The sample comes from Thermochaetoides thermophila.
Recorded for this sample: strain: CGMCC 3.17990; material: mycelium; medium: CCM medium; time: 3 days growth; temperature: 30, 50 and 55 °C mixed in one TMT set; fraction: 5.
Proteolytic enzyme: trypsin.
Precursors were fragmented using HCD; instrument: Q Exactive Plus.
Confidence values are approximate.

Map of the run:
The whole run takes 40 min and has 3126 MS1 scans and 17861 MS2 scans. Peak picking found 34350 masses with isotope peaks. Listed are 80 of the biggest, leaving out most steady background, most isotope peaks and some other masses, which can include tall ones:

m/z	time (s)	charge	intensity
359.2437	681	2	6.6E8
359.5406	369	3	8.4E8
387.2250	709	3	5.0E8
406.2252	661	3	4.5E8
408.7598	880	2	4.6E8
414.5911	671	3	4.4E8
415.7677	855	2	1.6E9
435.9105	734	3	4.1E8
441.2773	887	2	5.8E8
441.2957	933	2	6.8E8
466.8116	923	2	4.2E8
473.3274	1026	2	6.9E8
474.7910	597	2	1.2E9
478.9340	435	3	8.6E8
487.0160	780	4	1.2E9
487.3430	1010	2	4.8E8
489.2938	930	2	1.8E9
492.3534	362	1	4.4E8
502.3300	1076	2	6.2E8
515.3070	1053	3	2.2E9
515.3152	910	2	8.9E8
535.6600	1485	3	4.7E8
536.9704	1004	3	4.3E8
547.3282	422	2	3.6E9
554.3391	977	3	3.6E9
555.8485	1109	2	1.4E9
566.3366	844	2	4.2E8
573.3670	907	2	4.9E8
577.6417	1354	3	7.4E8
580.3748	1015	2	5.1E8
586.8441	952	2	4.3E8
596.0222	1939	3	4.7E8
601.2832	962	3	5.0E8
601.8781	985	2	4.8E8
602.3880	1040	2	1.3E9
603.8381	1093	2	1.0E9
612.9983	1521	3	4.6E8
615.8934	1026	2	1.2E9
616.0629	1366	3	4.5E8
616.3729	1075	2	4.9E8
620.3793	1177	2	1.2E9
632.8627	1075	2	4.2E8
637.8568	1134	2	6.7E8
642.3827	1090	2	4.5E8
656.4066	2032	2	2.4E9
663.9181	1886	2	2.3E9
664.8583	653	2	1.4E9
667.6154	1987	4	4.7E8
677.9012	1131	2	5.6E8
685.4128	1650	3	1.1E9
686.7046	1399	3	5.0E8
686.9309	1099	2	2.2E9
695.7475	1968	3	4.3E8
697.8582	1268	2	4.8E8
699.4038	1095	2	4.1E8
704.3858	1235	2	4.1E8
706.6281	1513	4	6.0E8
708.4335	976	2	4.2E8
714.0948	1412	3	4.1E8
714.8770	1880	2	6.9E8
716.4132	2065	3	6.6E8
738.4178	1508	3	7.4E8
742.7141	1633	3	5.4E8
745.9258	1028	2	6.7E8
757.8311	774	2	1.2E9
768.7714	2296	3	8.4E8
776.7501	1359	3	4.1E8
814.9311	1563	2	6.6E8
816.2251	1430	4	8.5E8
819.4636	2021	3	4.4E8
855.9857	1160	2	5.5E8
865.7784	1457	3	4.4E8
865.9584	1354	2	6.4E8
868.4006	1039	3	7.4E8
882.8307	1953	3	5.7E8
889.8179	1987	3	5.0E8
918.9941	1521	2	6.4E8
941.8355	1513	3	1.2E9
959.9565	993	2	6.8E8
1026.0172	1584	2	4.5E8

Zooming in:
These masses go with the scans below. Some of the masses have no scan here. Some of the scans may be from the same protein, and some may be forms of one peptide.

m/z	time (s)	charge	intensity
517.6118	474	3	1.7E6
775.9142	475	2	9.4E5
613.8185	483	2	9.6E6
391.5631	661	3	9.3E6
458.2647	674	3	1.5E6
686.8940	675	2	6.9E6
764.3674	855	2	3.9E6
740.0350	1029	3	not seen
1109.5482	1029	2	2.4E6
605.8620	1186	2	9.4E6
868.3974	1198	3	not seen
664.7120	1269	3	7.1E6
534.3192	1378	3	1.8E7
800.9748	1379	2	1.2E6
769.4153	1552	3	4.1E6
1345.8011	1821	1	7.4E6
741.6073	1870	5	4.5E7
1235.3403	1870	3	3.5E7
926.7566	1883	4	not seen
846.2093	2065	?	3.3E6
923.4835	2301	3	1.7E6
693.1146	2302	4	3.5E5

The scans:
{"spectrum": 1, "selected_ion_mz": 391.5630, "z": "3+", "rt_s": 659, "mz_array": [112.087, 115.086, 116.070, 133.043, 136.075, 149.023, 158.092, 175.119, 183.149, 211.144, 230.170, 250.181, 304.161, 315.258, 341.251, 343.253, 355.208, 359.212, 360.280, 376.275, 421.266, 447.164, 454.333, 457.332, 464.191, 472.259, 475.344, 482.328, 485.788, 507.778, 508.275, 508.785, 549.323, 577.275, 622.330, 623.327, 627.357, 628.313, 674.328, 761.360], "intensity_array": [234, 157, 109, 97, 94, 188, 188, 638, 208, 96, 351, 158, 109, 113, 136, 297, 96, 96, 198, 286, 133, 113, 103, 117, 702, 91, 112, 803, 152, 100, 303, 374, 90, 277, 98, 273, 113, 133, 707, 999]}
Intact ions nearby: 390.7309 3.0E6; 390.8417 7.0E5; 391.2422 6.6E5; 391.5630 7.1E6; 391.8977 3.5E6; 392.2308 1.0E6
Hits:
1. [TMT6plex]-LRPIC[Carbamidomethyl]ER (almost certain, 99%)
Explained peaks: 112.087: immonium R-NH3 | 133.043: immonium C(cam) | 158.092: y1-NH3 | 175.119: y1 | 183.149: internal PI-CO | 211.144: internal PI | 230.170: intact tag | 250.181: b2 2+ | 304.161: y2 | 315.258: a1 | 343.253: b1 | 447.164: y3-NH3 | 464.191: y3 | 482.328: b2-NH3 | 577.275: y4 | 674.328: y5

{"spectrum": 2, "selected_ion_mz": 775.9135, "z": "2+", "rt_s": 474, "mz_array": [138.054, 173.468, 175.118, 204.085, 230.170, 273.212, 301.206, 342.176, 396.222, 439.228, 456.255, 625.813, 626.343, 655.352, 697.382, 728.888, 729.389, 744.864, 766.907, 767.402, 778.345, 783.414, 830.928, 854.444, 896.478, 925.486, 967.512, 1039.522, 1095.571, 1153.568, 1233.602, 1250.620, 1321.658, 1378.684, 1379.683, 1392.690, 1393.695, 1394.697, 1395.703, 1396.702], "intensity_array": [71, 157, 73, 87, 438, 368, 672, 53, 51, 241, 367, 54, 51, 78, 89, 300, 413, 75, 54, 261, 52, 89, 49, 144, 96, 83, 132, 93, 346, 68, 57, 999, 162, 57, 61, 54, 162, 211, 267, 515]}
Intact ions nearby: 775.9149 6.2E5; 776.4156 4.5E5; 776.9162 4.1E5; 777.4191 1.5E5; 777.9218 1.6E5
Hits:
1. [TMT6plex]-APNNAAQAQPPSR (almost certain, 99%)
Explained peaks: 175.118: y1 | 230.170: intact tag | 273.212: a1 | 301.206: b1 | 342.176: y3-NH3 | 439.228: y4-NH3 | 456.255: y4 | 625.813: y12 2+ | 626.343: b4 | 655.352: y6 | 697.382: b5 | 766.907: p-H2O 2+ | 767.402: p-NH3 2+ | 783.414: y7 | 854.444: y8 | 896.478: b7 | 925.486: y9 | 967.512: b8 | 1039.522: y10 | 1095.571: b9 | 1153.568: y11 | 1233.602: y12-NH3 | 1250.620: y12

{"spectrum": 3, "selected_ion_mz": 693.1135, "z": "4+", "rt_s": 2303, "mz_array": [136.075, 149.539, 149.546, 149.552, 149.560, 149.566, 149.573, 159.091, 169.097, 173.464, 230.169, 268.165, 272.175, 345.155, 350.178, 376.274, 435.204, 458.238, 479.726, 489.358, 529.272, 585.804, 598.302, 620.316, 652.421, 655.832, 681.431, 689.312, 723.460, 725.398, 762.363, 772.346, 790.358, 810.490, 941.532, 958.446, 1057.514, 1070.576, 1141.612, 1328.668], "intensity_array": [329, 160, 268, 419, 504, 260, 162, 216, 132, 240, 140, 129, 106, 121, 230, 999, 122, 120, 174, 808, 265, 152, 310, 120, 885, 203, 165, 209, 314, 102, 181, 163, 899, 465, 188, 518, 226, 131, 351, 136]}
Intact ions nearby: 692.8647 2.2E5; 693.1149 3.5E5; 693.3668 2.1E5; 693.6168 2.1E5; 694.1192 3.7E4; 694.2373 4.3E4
Hits:
1. [TMT6plex]-SPDC[Carbamidomethyl]TPAVLSAWIAEMSAYIK[TMT6plex] selected as M+1 (almost certain, 99%)
Explained peaks: 136.075: immonium Y | 159.091: immonium W | 169.097: internal PA | 230.169: intact tag | 268.165: internal PAV | 345.155: internal SAW | 376.274: y1 | 458.238: internal LSAW | 489.358: y2 | 652.421: y3 | 689.312: b4 | 723.460: y4 | 762.363: a5 | 772.346: b5-H2O | 790.358: b5 | 810.490: y5 | 941.532: y6 | 958.446: b7 | 1057.514: b8 | 1070.576: y7 | 1141.612: y8 | 1328.668: b11

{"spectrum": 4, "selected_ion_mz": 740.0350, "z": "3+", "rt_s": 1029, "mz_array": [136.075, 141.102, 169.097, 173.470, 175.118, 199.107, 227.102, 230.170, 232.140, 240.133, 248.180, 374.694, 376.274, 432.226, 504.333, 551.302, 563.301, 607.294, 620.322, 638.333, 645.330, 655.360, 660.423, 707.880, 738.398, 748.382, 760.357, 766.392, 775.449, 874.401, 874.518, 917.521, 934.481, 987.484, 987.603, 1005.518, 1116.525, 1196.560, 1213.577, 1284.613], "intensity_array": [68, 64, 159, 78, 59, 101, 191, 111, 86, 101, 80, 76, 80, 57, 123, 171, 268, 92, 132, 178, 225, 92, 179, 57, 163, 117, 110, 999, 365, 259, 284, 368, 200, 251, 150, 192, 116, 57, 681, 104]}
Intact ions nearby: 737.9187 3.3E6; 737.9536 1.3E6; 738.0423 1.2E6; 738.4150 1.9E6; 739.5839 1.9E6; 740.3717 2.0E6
Hits:
1. [TMT6plex]-ASYSQPAAPELNDANVEGR (almost certain, 99%)
Explained peaks: 136.075: immonium Y | 141.102: internal PA-CO | 169.097: internal PA | 175.118: y1 | 199.107: internal PE-CO | 227.102: internal PE | 230.170: intact tag | 232.140: y2 | 240.133: internal PAA | 551.302: b3 | 607.294: y11 2+ | 620.322: b4-H2O | 638.333: b4 | 645.330: y6 | 738.398: a5 | 748.382: b5-H2O | 760.357: y7 | 766.392: b5 | 874.401: y8 | 934.481: b7 | 987.484: y9 | 1005.518: b8 | 1116.525: y10 | 1196.560: y11-NH3 | 1213.577: y11 | 1284.613: y12

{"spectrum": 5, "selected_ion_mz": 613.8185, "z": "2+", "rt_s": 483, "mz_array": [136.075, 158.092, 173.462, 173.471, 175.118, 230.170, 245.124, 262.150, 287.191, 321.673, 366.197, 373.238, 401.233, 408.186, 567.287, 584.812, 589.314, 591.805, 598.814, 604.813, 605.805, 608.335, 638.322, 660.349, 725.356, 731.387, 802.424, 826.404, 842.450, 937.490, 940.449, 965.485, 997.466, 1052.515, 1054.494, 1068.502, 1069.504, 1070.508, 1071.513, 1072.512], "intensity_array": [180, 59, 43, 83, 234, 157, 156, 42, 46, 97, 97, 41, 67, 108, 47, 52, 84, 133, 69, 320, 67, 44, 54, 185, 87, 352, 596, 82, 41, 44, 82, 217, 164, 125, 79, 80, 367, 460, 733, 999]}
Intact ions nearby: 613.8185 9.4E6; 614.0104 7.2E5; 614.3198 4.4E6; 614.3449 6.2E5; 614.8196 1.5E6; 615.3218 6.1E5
Hits:
1. [TMT6plex]-GNTSAAAYSR (almost certain, 99%)
Explained peaks: 136.075: immonium Y | 158.092: y1-NH3 | 175.118: y1 | 230.170: intact tag | 245.124: y2-NH3 | 262.150: y2 | 287.191: b1 | 373.238: a2 | 401.233: b2 | 408.186: y3-NH3 | 567.287: y5 | 589.314: b4 | 604.813: p-H2O 2+ | 638.322: y6 | 660.349: b5 | 725.356: y7 | 731.387: b6 | 802.424: b7 | 826.404: y8 | 937.490: a8 | 940.449: y9 | 965.485: b8 | 1052.515: b9

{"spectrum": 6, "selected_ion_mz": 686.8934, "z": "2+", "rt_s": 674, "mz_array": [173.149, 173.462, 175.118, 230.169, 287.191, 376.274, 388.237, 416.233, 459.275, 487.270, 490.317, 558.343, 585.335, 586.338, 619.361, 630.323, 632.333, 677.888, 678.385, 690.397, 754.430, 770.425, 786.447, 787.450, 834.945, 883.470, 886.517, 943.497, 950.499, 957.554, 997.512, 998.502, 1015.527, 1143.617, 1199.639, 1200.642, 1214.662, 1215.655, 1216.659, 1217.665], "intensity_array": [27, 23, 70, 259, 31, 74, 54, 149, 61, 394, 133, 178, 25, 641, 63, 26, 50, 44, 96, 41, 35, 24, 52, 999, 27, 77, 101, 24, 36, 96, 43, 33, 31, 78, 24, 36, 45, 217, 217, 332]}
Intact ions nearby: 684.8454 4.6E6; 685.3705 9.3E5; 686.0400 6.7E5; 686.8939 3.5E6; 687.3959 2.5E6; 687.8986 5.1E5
Hits:
1. [TMT6plex]-GEAVPAENK[TMT6plex] (almost certain, 99%)
Explained peaks: 230.169: intact tag | 287.191: b1 | 376.274: y1 | 388.237: a2 | 416.233: b2 | 459.275: a3 | 487.270: b3 | 490.317: y2 | 558.343: a4 | 586.338: b4 | 619.361: y3 | 677.888: p-H2O 2+ | 678.385: p-NH3 2+ | 690.397: y4 | 754.430: b6 | 770.425: y5-NH3 | 787.450: y5 | 883.470: b7 | 886.517: y6 | 957.554: y7 | 997.512: b8

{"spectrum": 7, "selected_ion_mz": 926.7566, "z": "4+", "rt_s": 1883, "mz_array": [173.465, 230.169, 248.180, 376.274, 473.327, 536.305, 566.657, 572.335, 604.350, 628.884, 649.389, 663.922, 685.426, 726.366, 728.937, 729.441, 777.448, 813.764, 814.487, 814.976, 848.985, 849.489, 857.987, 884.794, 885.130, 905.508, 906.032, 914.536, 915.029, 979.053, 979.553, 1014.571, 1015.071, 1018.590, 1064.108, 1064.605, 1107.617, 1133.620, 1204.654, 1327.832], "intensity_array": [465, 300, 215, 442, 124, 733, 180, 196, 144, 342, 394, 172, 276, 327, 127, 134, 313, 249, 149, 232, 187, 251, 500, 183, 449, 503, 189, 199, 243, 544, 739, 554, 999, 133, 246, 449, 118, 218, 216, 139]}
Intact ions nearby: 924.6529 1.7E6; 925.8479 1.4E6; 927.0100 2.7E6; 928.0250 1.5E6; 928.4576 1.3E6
Hits:
1. [TMT6plex]-AQK[TMT6plex]DELILSGNSLEAVSQSAADIQQIC[Carbamidomethyl]K[TMT6plex] (almost certain, 99%)
Explained peaks: 230.169: intact tag | 376.274: y1 | 536.305: y2 | 572.335: b6 2+ | 628.884: b7 2+ | 649.389: y3 | 685.426: b8 2+ | 728.937: b9 2+ | 729.441: b9 2+ isotope | 777.448: y4 | 848.985: b12-H2O 2+ | 849.489: b12-H2O 2+ isotope | 857.987: b12 2+ | 905.508: y5 | 914.536: b13 2+ | 979.053: b14 2+ | 979.553: b14 2+ isotope | 1014.571: b15 2+ | 1015.071: b15 2+ isotope | 1018.590: y6 | 1064.108: b16 2+ | 1064.605: b16 2+ isotope | 1107.617: b17 2+ | 1133.620: y7 | 1204.654: y8

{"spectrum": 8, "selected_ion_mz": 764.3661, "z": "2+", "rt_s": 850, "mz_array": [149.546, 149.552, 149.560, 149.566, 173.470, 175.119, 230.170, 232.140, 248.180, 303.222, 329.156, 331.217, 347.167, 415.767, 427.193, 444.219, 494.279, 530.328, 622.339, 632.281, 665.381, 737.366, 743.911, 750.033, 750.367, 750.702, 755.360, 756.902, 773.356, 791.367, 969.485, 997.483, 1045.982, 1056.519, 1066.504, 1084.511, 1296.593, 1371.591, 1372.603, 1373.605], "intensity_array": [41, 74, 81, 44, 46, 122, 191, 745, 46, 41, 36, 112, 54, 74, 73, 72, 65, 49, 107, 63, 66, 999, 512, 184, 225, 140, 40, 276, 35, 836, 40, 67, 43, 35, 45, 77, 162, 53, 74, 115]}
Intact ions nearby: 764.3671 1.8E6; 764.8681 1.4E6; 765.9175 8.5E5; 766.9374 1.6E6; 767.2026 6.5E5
Hits:
1. [TMT6plex]-TYQDPYSPN[Deamidated]GR (almost certain, 99%)
Explained peaks: 175.119: y1 | 230.170: intact tag | 232.140: y2 | 303.222: a1 | 329.156: y3-H2O | 331.217: b1 | 347.167: y3 | 427.193: y4-NH3 | 444.219: y4 | 494.279: b2 | 622.339: b3 | 737.366: b4 | 755.360: p-H2O 2+ | 773.356: y7-H2O | 791.367: y7 | 969.485: a6 | 997.483: b6 | 1056.519: a7 | 1066.504: b7-H2O | 1084.511: b7 | 1296.593: b9

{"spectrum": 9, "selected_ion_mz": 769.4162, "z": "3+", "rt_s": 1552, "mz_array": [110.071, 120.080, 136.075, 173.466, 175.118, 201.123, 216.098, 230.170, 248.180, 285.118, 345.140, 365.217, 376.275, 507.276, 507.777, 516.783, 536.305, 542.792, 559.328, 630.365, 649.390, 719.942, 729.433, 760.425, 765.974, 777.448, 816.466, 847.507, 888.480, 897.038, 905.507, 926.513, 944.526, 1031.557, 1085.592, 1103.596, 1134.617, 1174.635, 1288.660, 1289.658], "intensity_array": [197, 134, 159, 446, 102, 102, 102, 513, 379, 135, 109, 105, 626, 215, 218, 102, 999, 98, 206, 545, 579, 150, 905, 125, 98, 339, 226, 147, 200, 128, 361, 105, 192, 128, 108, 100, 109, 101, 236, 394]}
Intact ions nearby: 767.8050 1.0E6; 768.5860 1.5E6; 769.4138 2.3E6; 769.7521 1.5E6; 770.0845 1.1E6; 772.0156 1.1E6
Relative to scan 7, this peptide measures about 1397.77 Da lighter. Shared peaks include that scan's y1, y2, y3, y4 and y5.
Hits:
1. [TMT6plex]-SLEAVSQSAADIQQIC[Carbamidomethyl]K[TMT6plex] (almost certain, 99%)
Explained peaks: 216.098: internal SQ | 230.170: intact tag | 345.140: internal SAAD | 376.275: y1 | 536.305: y2 | 559.328: b3 | 630.365: b4 | 649.390: y3 | 729.433: b5 | 760.425: y4-NH3 | 777.448: y4 | 816.466: b6 | 888.480: y5-NH3 | 905.507: y5 | 926.513: b7-H2O | 944.526: b7 | 1031.557: b8 | 1288.660: b11

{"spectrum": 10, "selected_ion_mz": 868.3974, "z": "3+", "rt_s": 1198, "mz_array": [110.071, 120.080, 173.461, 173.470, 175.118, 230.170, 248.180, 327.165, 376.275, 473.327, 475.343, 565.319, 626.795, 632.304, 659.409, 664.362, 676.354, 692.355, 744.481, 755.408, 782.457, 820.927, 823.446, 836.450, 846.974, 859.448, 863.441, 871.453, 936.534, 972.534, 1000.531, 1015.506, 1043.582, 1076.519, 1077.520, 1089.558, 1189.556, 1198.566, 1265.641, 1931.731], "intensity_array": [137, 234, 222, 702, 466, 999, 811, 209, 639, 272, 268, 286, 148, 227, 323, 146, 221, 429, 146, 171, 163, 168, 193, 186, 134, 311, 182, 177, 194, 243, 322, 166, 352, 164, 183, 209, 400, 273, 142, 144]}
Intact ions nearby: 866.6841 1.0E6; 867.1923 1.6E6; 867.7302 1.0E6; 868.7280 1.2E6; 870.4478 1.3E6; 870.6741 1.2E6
Hits: no confident match

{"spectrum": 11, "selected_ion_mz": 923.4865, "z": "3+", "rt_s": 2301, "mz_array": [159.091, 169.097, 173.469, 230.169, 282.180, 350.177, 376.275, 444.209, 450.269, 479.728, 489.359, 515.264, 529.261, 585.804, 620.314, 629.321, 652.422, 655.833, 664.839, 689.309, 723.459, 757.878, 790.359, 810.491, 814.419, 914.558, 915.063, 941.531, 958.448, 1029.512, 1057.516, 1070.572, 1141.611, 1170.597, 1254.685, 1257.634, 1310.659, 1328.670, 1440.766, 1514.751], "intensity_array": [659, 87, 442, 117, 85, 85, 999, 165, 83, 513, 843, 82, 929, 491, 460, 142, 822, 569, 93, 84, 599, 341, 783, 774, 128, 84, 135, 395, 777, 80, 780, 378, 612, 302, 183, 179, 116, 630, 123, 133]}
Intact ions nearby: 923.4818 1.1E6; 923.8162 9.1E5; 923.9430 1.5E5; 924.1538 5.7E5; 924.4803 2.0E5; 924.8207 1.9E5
Hits:
1. [TMT6plex]-SPDC[Carbamidomethyl]TPAVLSAWIAEMSAYIK[TMT6plex] (almost certain, 99%)
Explained peaks: 159.091: immonium W | 169.097: internal PA | 230.169: intact tag | 376.275: y1 | 489.359: y2 | 652.422: y3 | 689.309: b4 | 723.459: y4 | 790.359: b5 | 810.491: y5 | 941.531: y6 | 958.448: b7 | 1057.516: b8 | 1070.572: y7 | 1141.611: y8 | 1170.597: b9 | 1254.685: y9 | 1257.634: b10 | 1310.659: b11-H2O | 1328.670: b11 | 1440.766: y10 | 1514.751: b12

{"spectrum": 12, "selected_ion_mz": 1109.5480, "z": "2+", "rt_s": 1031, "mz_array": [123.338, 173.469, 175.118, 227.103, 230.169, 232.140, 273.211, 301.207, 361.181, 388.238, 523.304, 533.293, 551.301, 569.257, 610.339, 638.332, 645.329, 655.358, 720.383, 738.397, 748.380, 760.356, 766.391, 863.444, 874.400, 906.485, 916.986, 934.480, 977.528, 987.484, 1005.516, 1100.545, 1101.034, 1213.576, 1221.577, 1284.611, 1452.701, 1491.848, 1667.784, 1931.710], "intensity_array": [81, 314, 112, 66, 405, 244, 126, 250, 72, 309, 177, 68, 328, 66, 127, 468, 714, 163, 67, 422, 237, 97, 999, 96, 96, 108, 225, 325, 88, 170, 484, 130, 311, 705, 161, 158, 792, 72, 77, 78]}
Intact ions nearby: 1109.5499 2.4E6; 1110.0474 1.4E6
Same neutral mass as scan 4, at another charge and at about the same time. The peaks in common include that scan's y1, y2, y6, y7, y8, y9, y11 and y12.
Hits:
1. [TMT6plex]-ASYSQPAAPELNDANVEGR (almost certain, 99%)
Explained peaks: 175.118: y1 | 227.103: internal PE | 230.169: intact tag | 232.140: y2 | 273.211: a1 | 301.207: b1 | 361.181: y3 | 388.238: b2 | 523.304: a3 | 533.293: b3-H2O | 551.301: b3 | 569.257: internal PELND | 610.339: a4 | 638.332: b4 | 645.329: y6 | 738.397: a5 | 748.380: b5-H2O | 760.356: y7 | 766.391: b5 | 863.444: b6 | 874.400: y8 | 906.485: a7 | 934.480: b7 | 977.528: a8 | 987.484: y9 | 1005.516: b8 | 1100.545: p-H2O 2+ | 1101.034: p-NH3 2+ | 1213.576: y11 | 1284.611: y12 | 1452.701: y14 | 1667.784: y16

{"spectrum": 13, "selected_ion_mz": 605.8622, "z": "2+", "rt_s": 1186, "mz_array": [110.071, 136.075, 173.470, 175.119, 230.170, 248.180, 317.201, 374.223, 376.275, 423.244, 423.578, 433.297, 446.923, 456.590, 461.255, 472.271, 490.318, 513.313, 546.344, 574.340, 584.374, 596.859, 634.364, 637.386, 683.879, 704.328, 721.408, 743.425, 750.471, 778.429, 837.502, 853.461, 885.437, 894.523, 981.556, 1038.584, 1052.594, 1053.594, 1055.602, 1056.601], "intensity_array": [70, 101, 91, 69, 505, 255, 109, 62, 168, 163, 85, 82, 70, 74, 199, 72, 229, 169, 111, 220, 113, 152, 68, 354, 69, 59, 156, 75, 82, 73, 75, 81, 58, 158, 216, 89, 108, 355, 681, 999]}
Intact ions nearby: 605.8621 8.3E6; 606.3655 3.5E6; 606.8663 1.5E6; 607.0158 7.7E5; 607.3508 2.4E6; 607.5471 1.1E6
Hits:
1. [TMT6plex]-SGSIFGGK[TMT6plex] (almost certain, 99%)
Explained peaks: 230.170: intact tag | 317.201: b1 | 374.223: b2 | 376.275: y1 | 433.297: y2 | 461.255: b3 | 490.318: y3 | 546.344: a4 | 574.340: b4 | 596.859: p-H2O 2+ | 637.386: y4 | 721.408: b5 | 750.471: y5 | 778.429: b6 | 837.502: y6 | 894.523: y7

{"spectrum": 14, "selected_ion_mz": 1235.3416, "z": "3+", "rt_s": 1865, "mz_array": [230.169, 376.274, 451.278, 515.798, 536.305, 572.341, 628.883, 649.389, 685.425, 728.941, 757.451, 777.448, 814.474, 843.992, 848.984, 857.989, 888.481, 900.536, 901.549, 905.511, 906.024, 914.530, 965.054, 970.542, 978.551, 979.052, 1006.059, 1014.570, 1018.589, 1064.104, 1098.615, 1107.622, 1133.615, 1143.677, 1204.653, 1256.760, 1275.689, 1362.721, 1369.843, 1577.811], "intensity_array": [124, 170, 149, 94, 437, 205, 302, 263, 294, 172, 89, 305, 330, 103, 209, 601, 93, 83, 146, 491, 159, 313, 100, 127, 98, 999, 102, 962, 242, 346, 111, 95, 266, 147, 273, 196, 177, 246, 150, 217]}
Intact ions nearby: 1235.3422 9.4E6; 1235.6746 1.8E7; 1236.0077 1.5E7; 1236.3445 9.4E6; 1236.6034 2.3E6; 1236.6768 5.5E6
Same neutral mass as scan 7, at another charge and at about the same time. Recurring here: scan 7's y1, y2, y3, y4, y5, y6, y7 and y8.
Hits:
1. [TMT6plex]-AQK[TMT6plex]DELILSGNSLEAVSQSAADIQQIC[Carbamidomethyl]K[TMT6plex] (almost certain, 99%)
Explained peaks: 230.169: intact tag | 376.274: y1 | 451.278: b4 2+ | 515.798: b5 2+ | 536.305: y2 | 572.341: b6 2+ | 628.883: b7 2+ | 649.389: y3 | 685.425: b8 2+ | 728.941: b9 2+ | 757.451: b10 2+ | 777.448: y4 | 814.474: b11 2+ | 848.984: b12-H2O 2+ | 857.989: b12 2+ | 888.481: y5-NH3 | 901.549: b4 | 905.511: y5 | 906.024: b13-NH3 2+ | 914.530: b13 2+ | 970.542: b14-NH3 2+ | 979.052: b14 2+ | 1006.059: b15-NH3 2+ | 1014.570: b15 2+ | 1018.589: y6 | 1064.104: b16 2+ | 1098.615: b17-H2O 2+ | 1107.622: b17 2+ | 1133.615: y7 | 1143.677: b6 | 1204.653: y8 | 1256.760: b7 | 1275.689: y9 | 1362.721: y10 | 1369.843: b8 | 1577.811: y12

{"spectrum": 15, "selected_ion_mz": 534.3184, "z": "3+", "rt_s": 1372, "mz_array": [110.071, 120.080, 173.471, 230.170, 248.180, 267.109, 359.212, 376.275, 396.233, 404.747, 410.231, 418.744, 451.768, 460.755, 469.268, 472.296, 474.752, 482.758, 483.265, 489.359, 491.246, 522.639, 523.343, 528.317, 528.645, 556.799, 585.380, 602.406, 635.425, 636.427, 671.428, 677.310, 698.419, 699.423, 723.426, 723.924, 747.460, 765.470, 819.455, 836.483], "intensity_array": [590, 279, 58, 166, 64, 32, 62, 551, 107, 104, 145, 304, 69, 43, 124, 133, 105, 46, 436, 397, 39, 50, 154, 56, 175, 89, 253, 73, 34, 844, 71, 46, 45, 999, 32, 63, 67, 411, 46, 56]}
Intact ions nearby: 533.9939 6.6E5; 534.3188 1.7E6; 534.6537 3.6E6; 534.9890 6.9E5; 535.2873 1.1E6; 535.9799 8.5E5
Hits:
1. [TMT6plex]-ELLNHEFLK[TMT6plex] (almost certain, 99%)
Explained peaks: 110.071: immonium H | 120.080: immonium F | 230.170: intact tag | 267.109: internal HE | 359.212: b1 | 376.275: y1 | 410.231: b5-NH3 2+ | 418.744: b5 2+ | 451.768: y5 2+ | 472.296: b2 | 474.752: b6-NH3 2+ | 483.265: b6 2+ | 489.359: y2 | 528.317: p-H2O 3+ | 528.645: p-NH3 3+ | 556.799: b7 2+ | 585.380: b3 | 636.427: y3 | 671.428: a4 | 699.423: b4 | 747.460: y4-H2O | 765.470: y4 | 819.455: b5-NH3 | 836.483: b5

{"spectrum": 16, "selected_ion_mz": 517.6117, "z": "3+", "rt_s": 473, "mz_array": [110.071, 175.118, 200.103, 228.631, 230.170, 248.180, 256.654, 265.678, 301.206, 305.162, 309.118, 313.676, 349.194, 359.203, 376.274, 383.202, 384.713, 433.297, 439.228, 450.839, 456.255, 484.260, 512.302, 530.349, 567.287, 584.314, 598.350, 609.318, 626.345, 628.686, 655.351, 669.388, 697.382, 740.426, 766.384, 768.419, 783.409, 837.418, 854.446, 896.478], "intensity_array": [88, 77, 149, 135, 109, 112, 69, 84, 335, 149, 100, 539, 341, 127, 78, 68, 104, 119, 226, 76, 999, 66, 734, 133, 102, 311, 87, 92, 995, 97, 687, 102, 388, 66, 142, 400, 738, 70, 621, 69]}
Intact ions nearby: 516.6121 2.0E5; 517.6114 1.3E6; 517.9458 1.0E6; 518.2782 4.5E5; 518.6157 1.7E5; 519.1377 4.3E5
Same neutral mass as scan 2, at another charge and at about the same time. Shared peaks include that scan's b4, b5, b7, y1, y4, y6, y7 and y8.
Hits:
1. [TMT6plex]-APNNAAQAQPPSR (almost certain, 99%)
Explained peaks: 175.118: y1 | 200.103: internal AQ | 228.631: y4 2+ | 230.170: intact tag | 301.206: b1 | 359.203: y3 | 383.202: y7-H2O 2+ | 439.228: y4-NH3 | 456.255: y4 | 512.302: b3 | 567.287: y5-NH3 | 584.314: y5 | 598.350: a4 | 609.318: b4-NH3 | 626.345: b4 | 655.351: y6 | 669.388: a5 | 697.382: b5 | 740.426: a6 | 766.384: y7-NH3 | 768.419: b6 | 783.409: y7 | 837.418: y8-NH3 | 854.446: y8 | 896.478: b7

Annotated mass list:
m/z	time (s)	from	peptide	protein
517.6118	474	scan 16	[TMT6plex]-APNNAAQAQPPSR	non-specific serine/threonine protein kinase (G0S4S4)
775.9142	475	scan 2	[TMT6plex]-APNNAAQAQPPSR	non-specific serine/threonine protein kinase (G0S4S4)
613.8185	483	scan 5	[TMT6plex]-GNTSAAAYSR	non-specific serine/threonine protein kinase (G0SHT9)
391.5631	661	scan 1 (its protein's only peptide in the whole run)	[TMT6plex]-LRPIC[Carbamidomethyl]ER	B30.2/SPRY domain-containing protein (G0S8A7) (rests on one peptide)
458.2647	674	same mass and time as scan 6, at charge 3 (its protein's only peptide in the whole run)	[TMT6plex]-GEAVPAENK[TMT6plex]	FPR4 (rests on one peptide)
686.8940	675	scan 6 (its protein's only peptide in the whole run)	[TMT6plex]-GEAVPAENK[TMT6plex]	FPR4 (rests on one peptide)
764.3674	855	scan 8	[TMT6plex]-TYQDPYSPN[Deamidated]GR	non-specific serine/threonine protein kinase (G0SHT9)
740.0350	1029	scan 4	[TMT6plex]-ASYSQPAAPELNDANVEGR	non-specific serine/threonine protein kinase (G0SHT9)
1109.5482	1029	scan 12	[TMT6plex]-ASYSQPAAPELNDANVEGR	non-specific serine/threonine protein kinase (G0SHT9)
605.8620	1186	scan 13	[TMT6plex]-SGSIFGGK[TMT6plex]	non-specific serine/threonine protein kinase (G0SHT9)
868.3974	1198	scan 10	no label	-
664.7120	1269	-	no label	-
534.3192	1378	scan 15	[TMT6plex]-ELLNHEFLK[TMT6plex]	non-specific serine/threonine protein kinase (G0S4S4)
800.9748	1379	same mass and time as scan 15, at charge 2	[TMT6plex]-ELLNHEFLK[TMT6plex]	non-specific serine/threonine protein kinase (G0S4S4)
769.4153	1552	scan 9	[TMT6plex]-SLEAVSQSAADIQQIC[Carbamidomethyl]K[TMT6plex]	60S ribosomal protein l9-like protein (G0S0E5)
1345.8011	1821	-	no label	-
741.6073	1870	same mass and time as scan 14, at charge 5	[TMT6plex]-AQK[TMT6plex]DELILSGNSLEAVSQSAADIQQIC[Carbamidomethyl]K[TMT6plex]	60S ribosomal protein l9-like protein (G0S0E5)
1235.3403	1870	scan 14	[TMT6plex]-AQK[TMT6plex]DELILSGNSLEAVSQSAADIQQIC[Carbamidomethyl]K[TMT6plex]	60S ribosomal protein l9-like protein (G0S0E5)
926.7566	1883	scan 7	[TMT6plex]-AQK[TMT6plex]DELILSGNSLEAVSQSAADIQQIC[Carbamidomethyl]K[TMT6plex]	60S ribosomal protein l9-like protein (G0S0E5)
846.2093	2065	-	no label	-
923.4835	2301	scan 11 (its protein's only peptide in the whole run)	[TMT6plex]-SPDC[Carbamidomethyl]TPAVLSAWIAEMSAYIK[TMT6plex]	Mannan endo-1,4-beta-mannosidase A (G0RYT9) (rests on one peptide)
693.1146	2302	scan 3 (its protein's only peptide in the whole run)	[TMT6plex]-SPDC[Carbamidomethyl]TPAVLSAWIAEMSAYIK[TMT6plex] selected as M+1	Mannan endo-1,4-beta-mannosidase A (G0RYT9) (rests on one peptide)

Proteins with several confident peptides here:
- Scans 2, 15 and 16: 2 peptides of non-specific serine/threonine protein kinase (CTHT_0023350, G0S4S4, Chaetomium thermophilum). These scans cover residues 475-487 and 815-823 of its 842 residues.
- Scans 4, 5, 8, 12 and 13: 4 peptides of non-specific serine/threonine protein kinase (CTHT_0073340, G0SHT9, Chaetomium thermophilum). These scans cover residues 84-104, 682-700 and 783-790 of its 1063 residues.
- Scans 7, 9 and 14: 2 peptides of 60S ribosomal protein l9-like protein (CTHT_0009740, G0S0E5, Chaetomium thermophilum). These scans cover residues 178-205 of its 229 residues.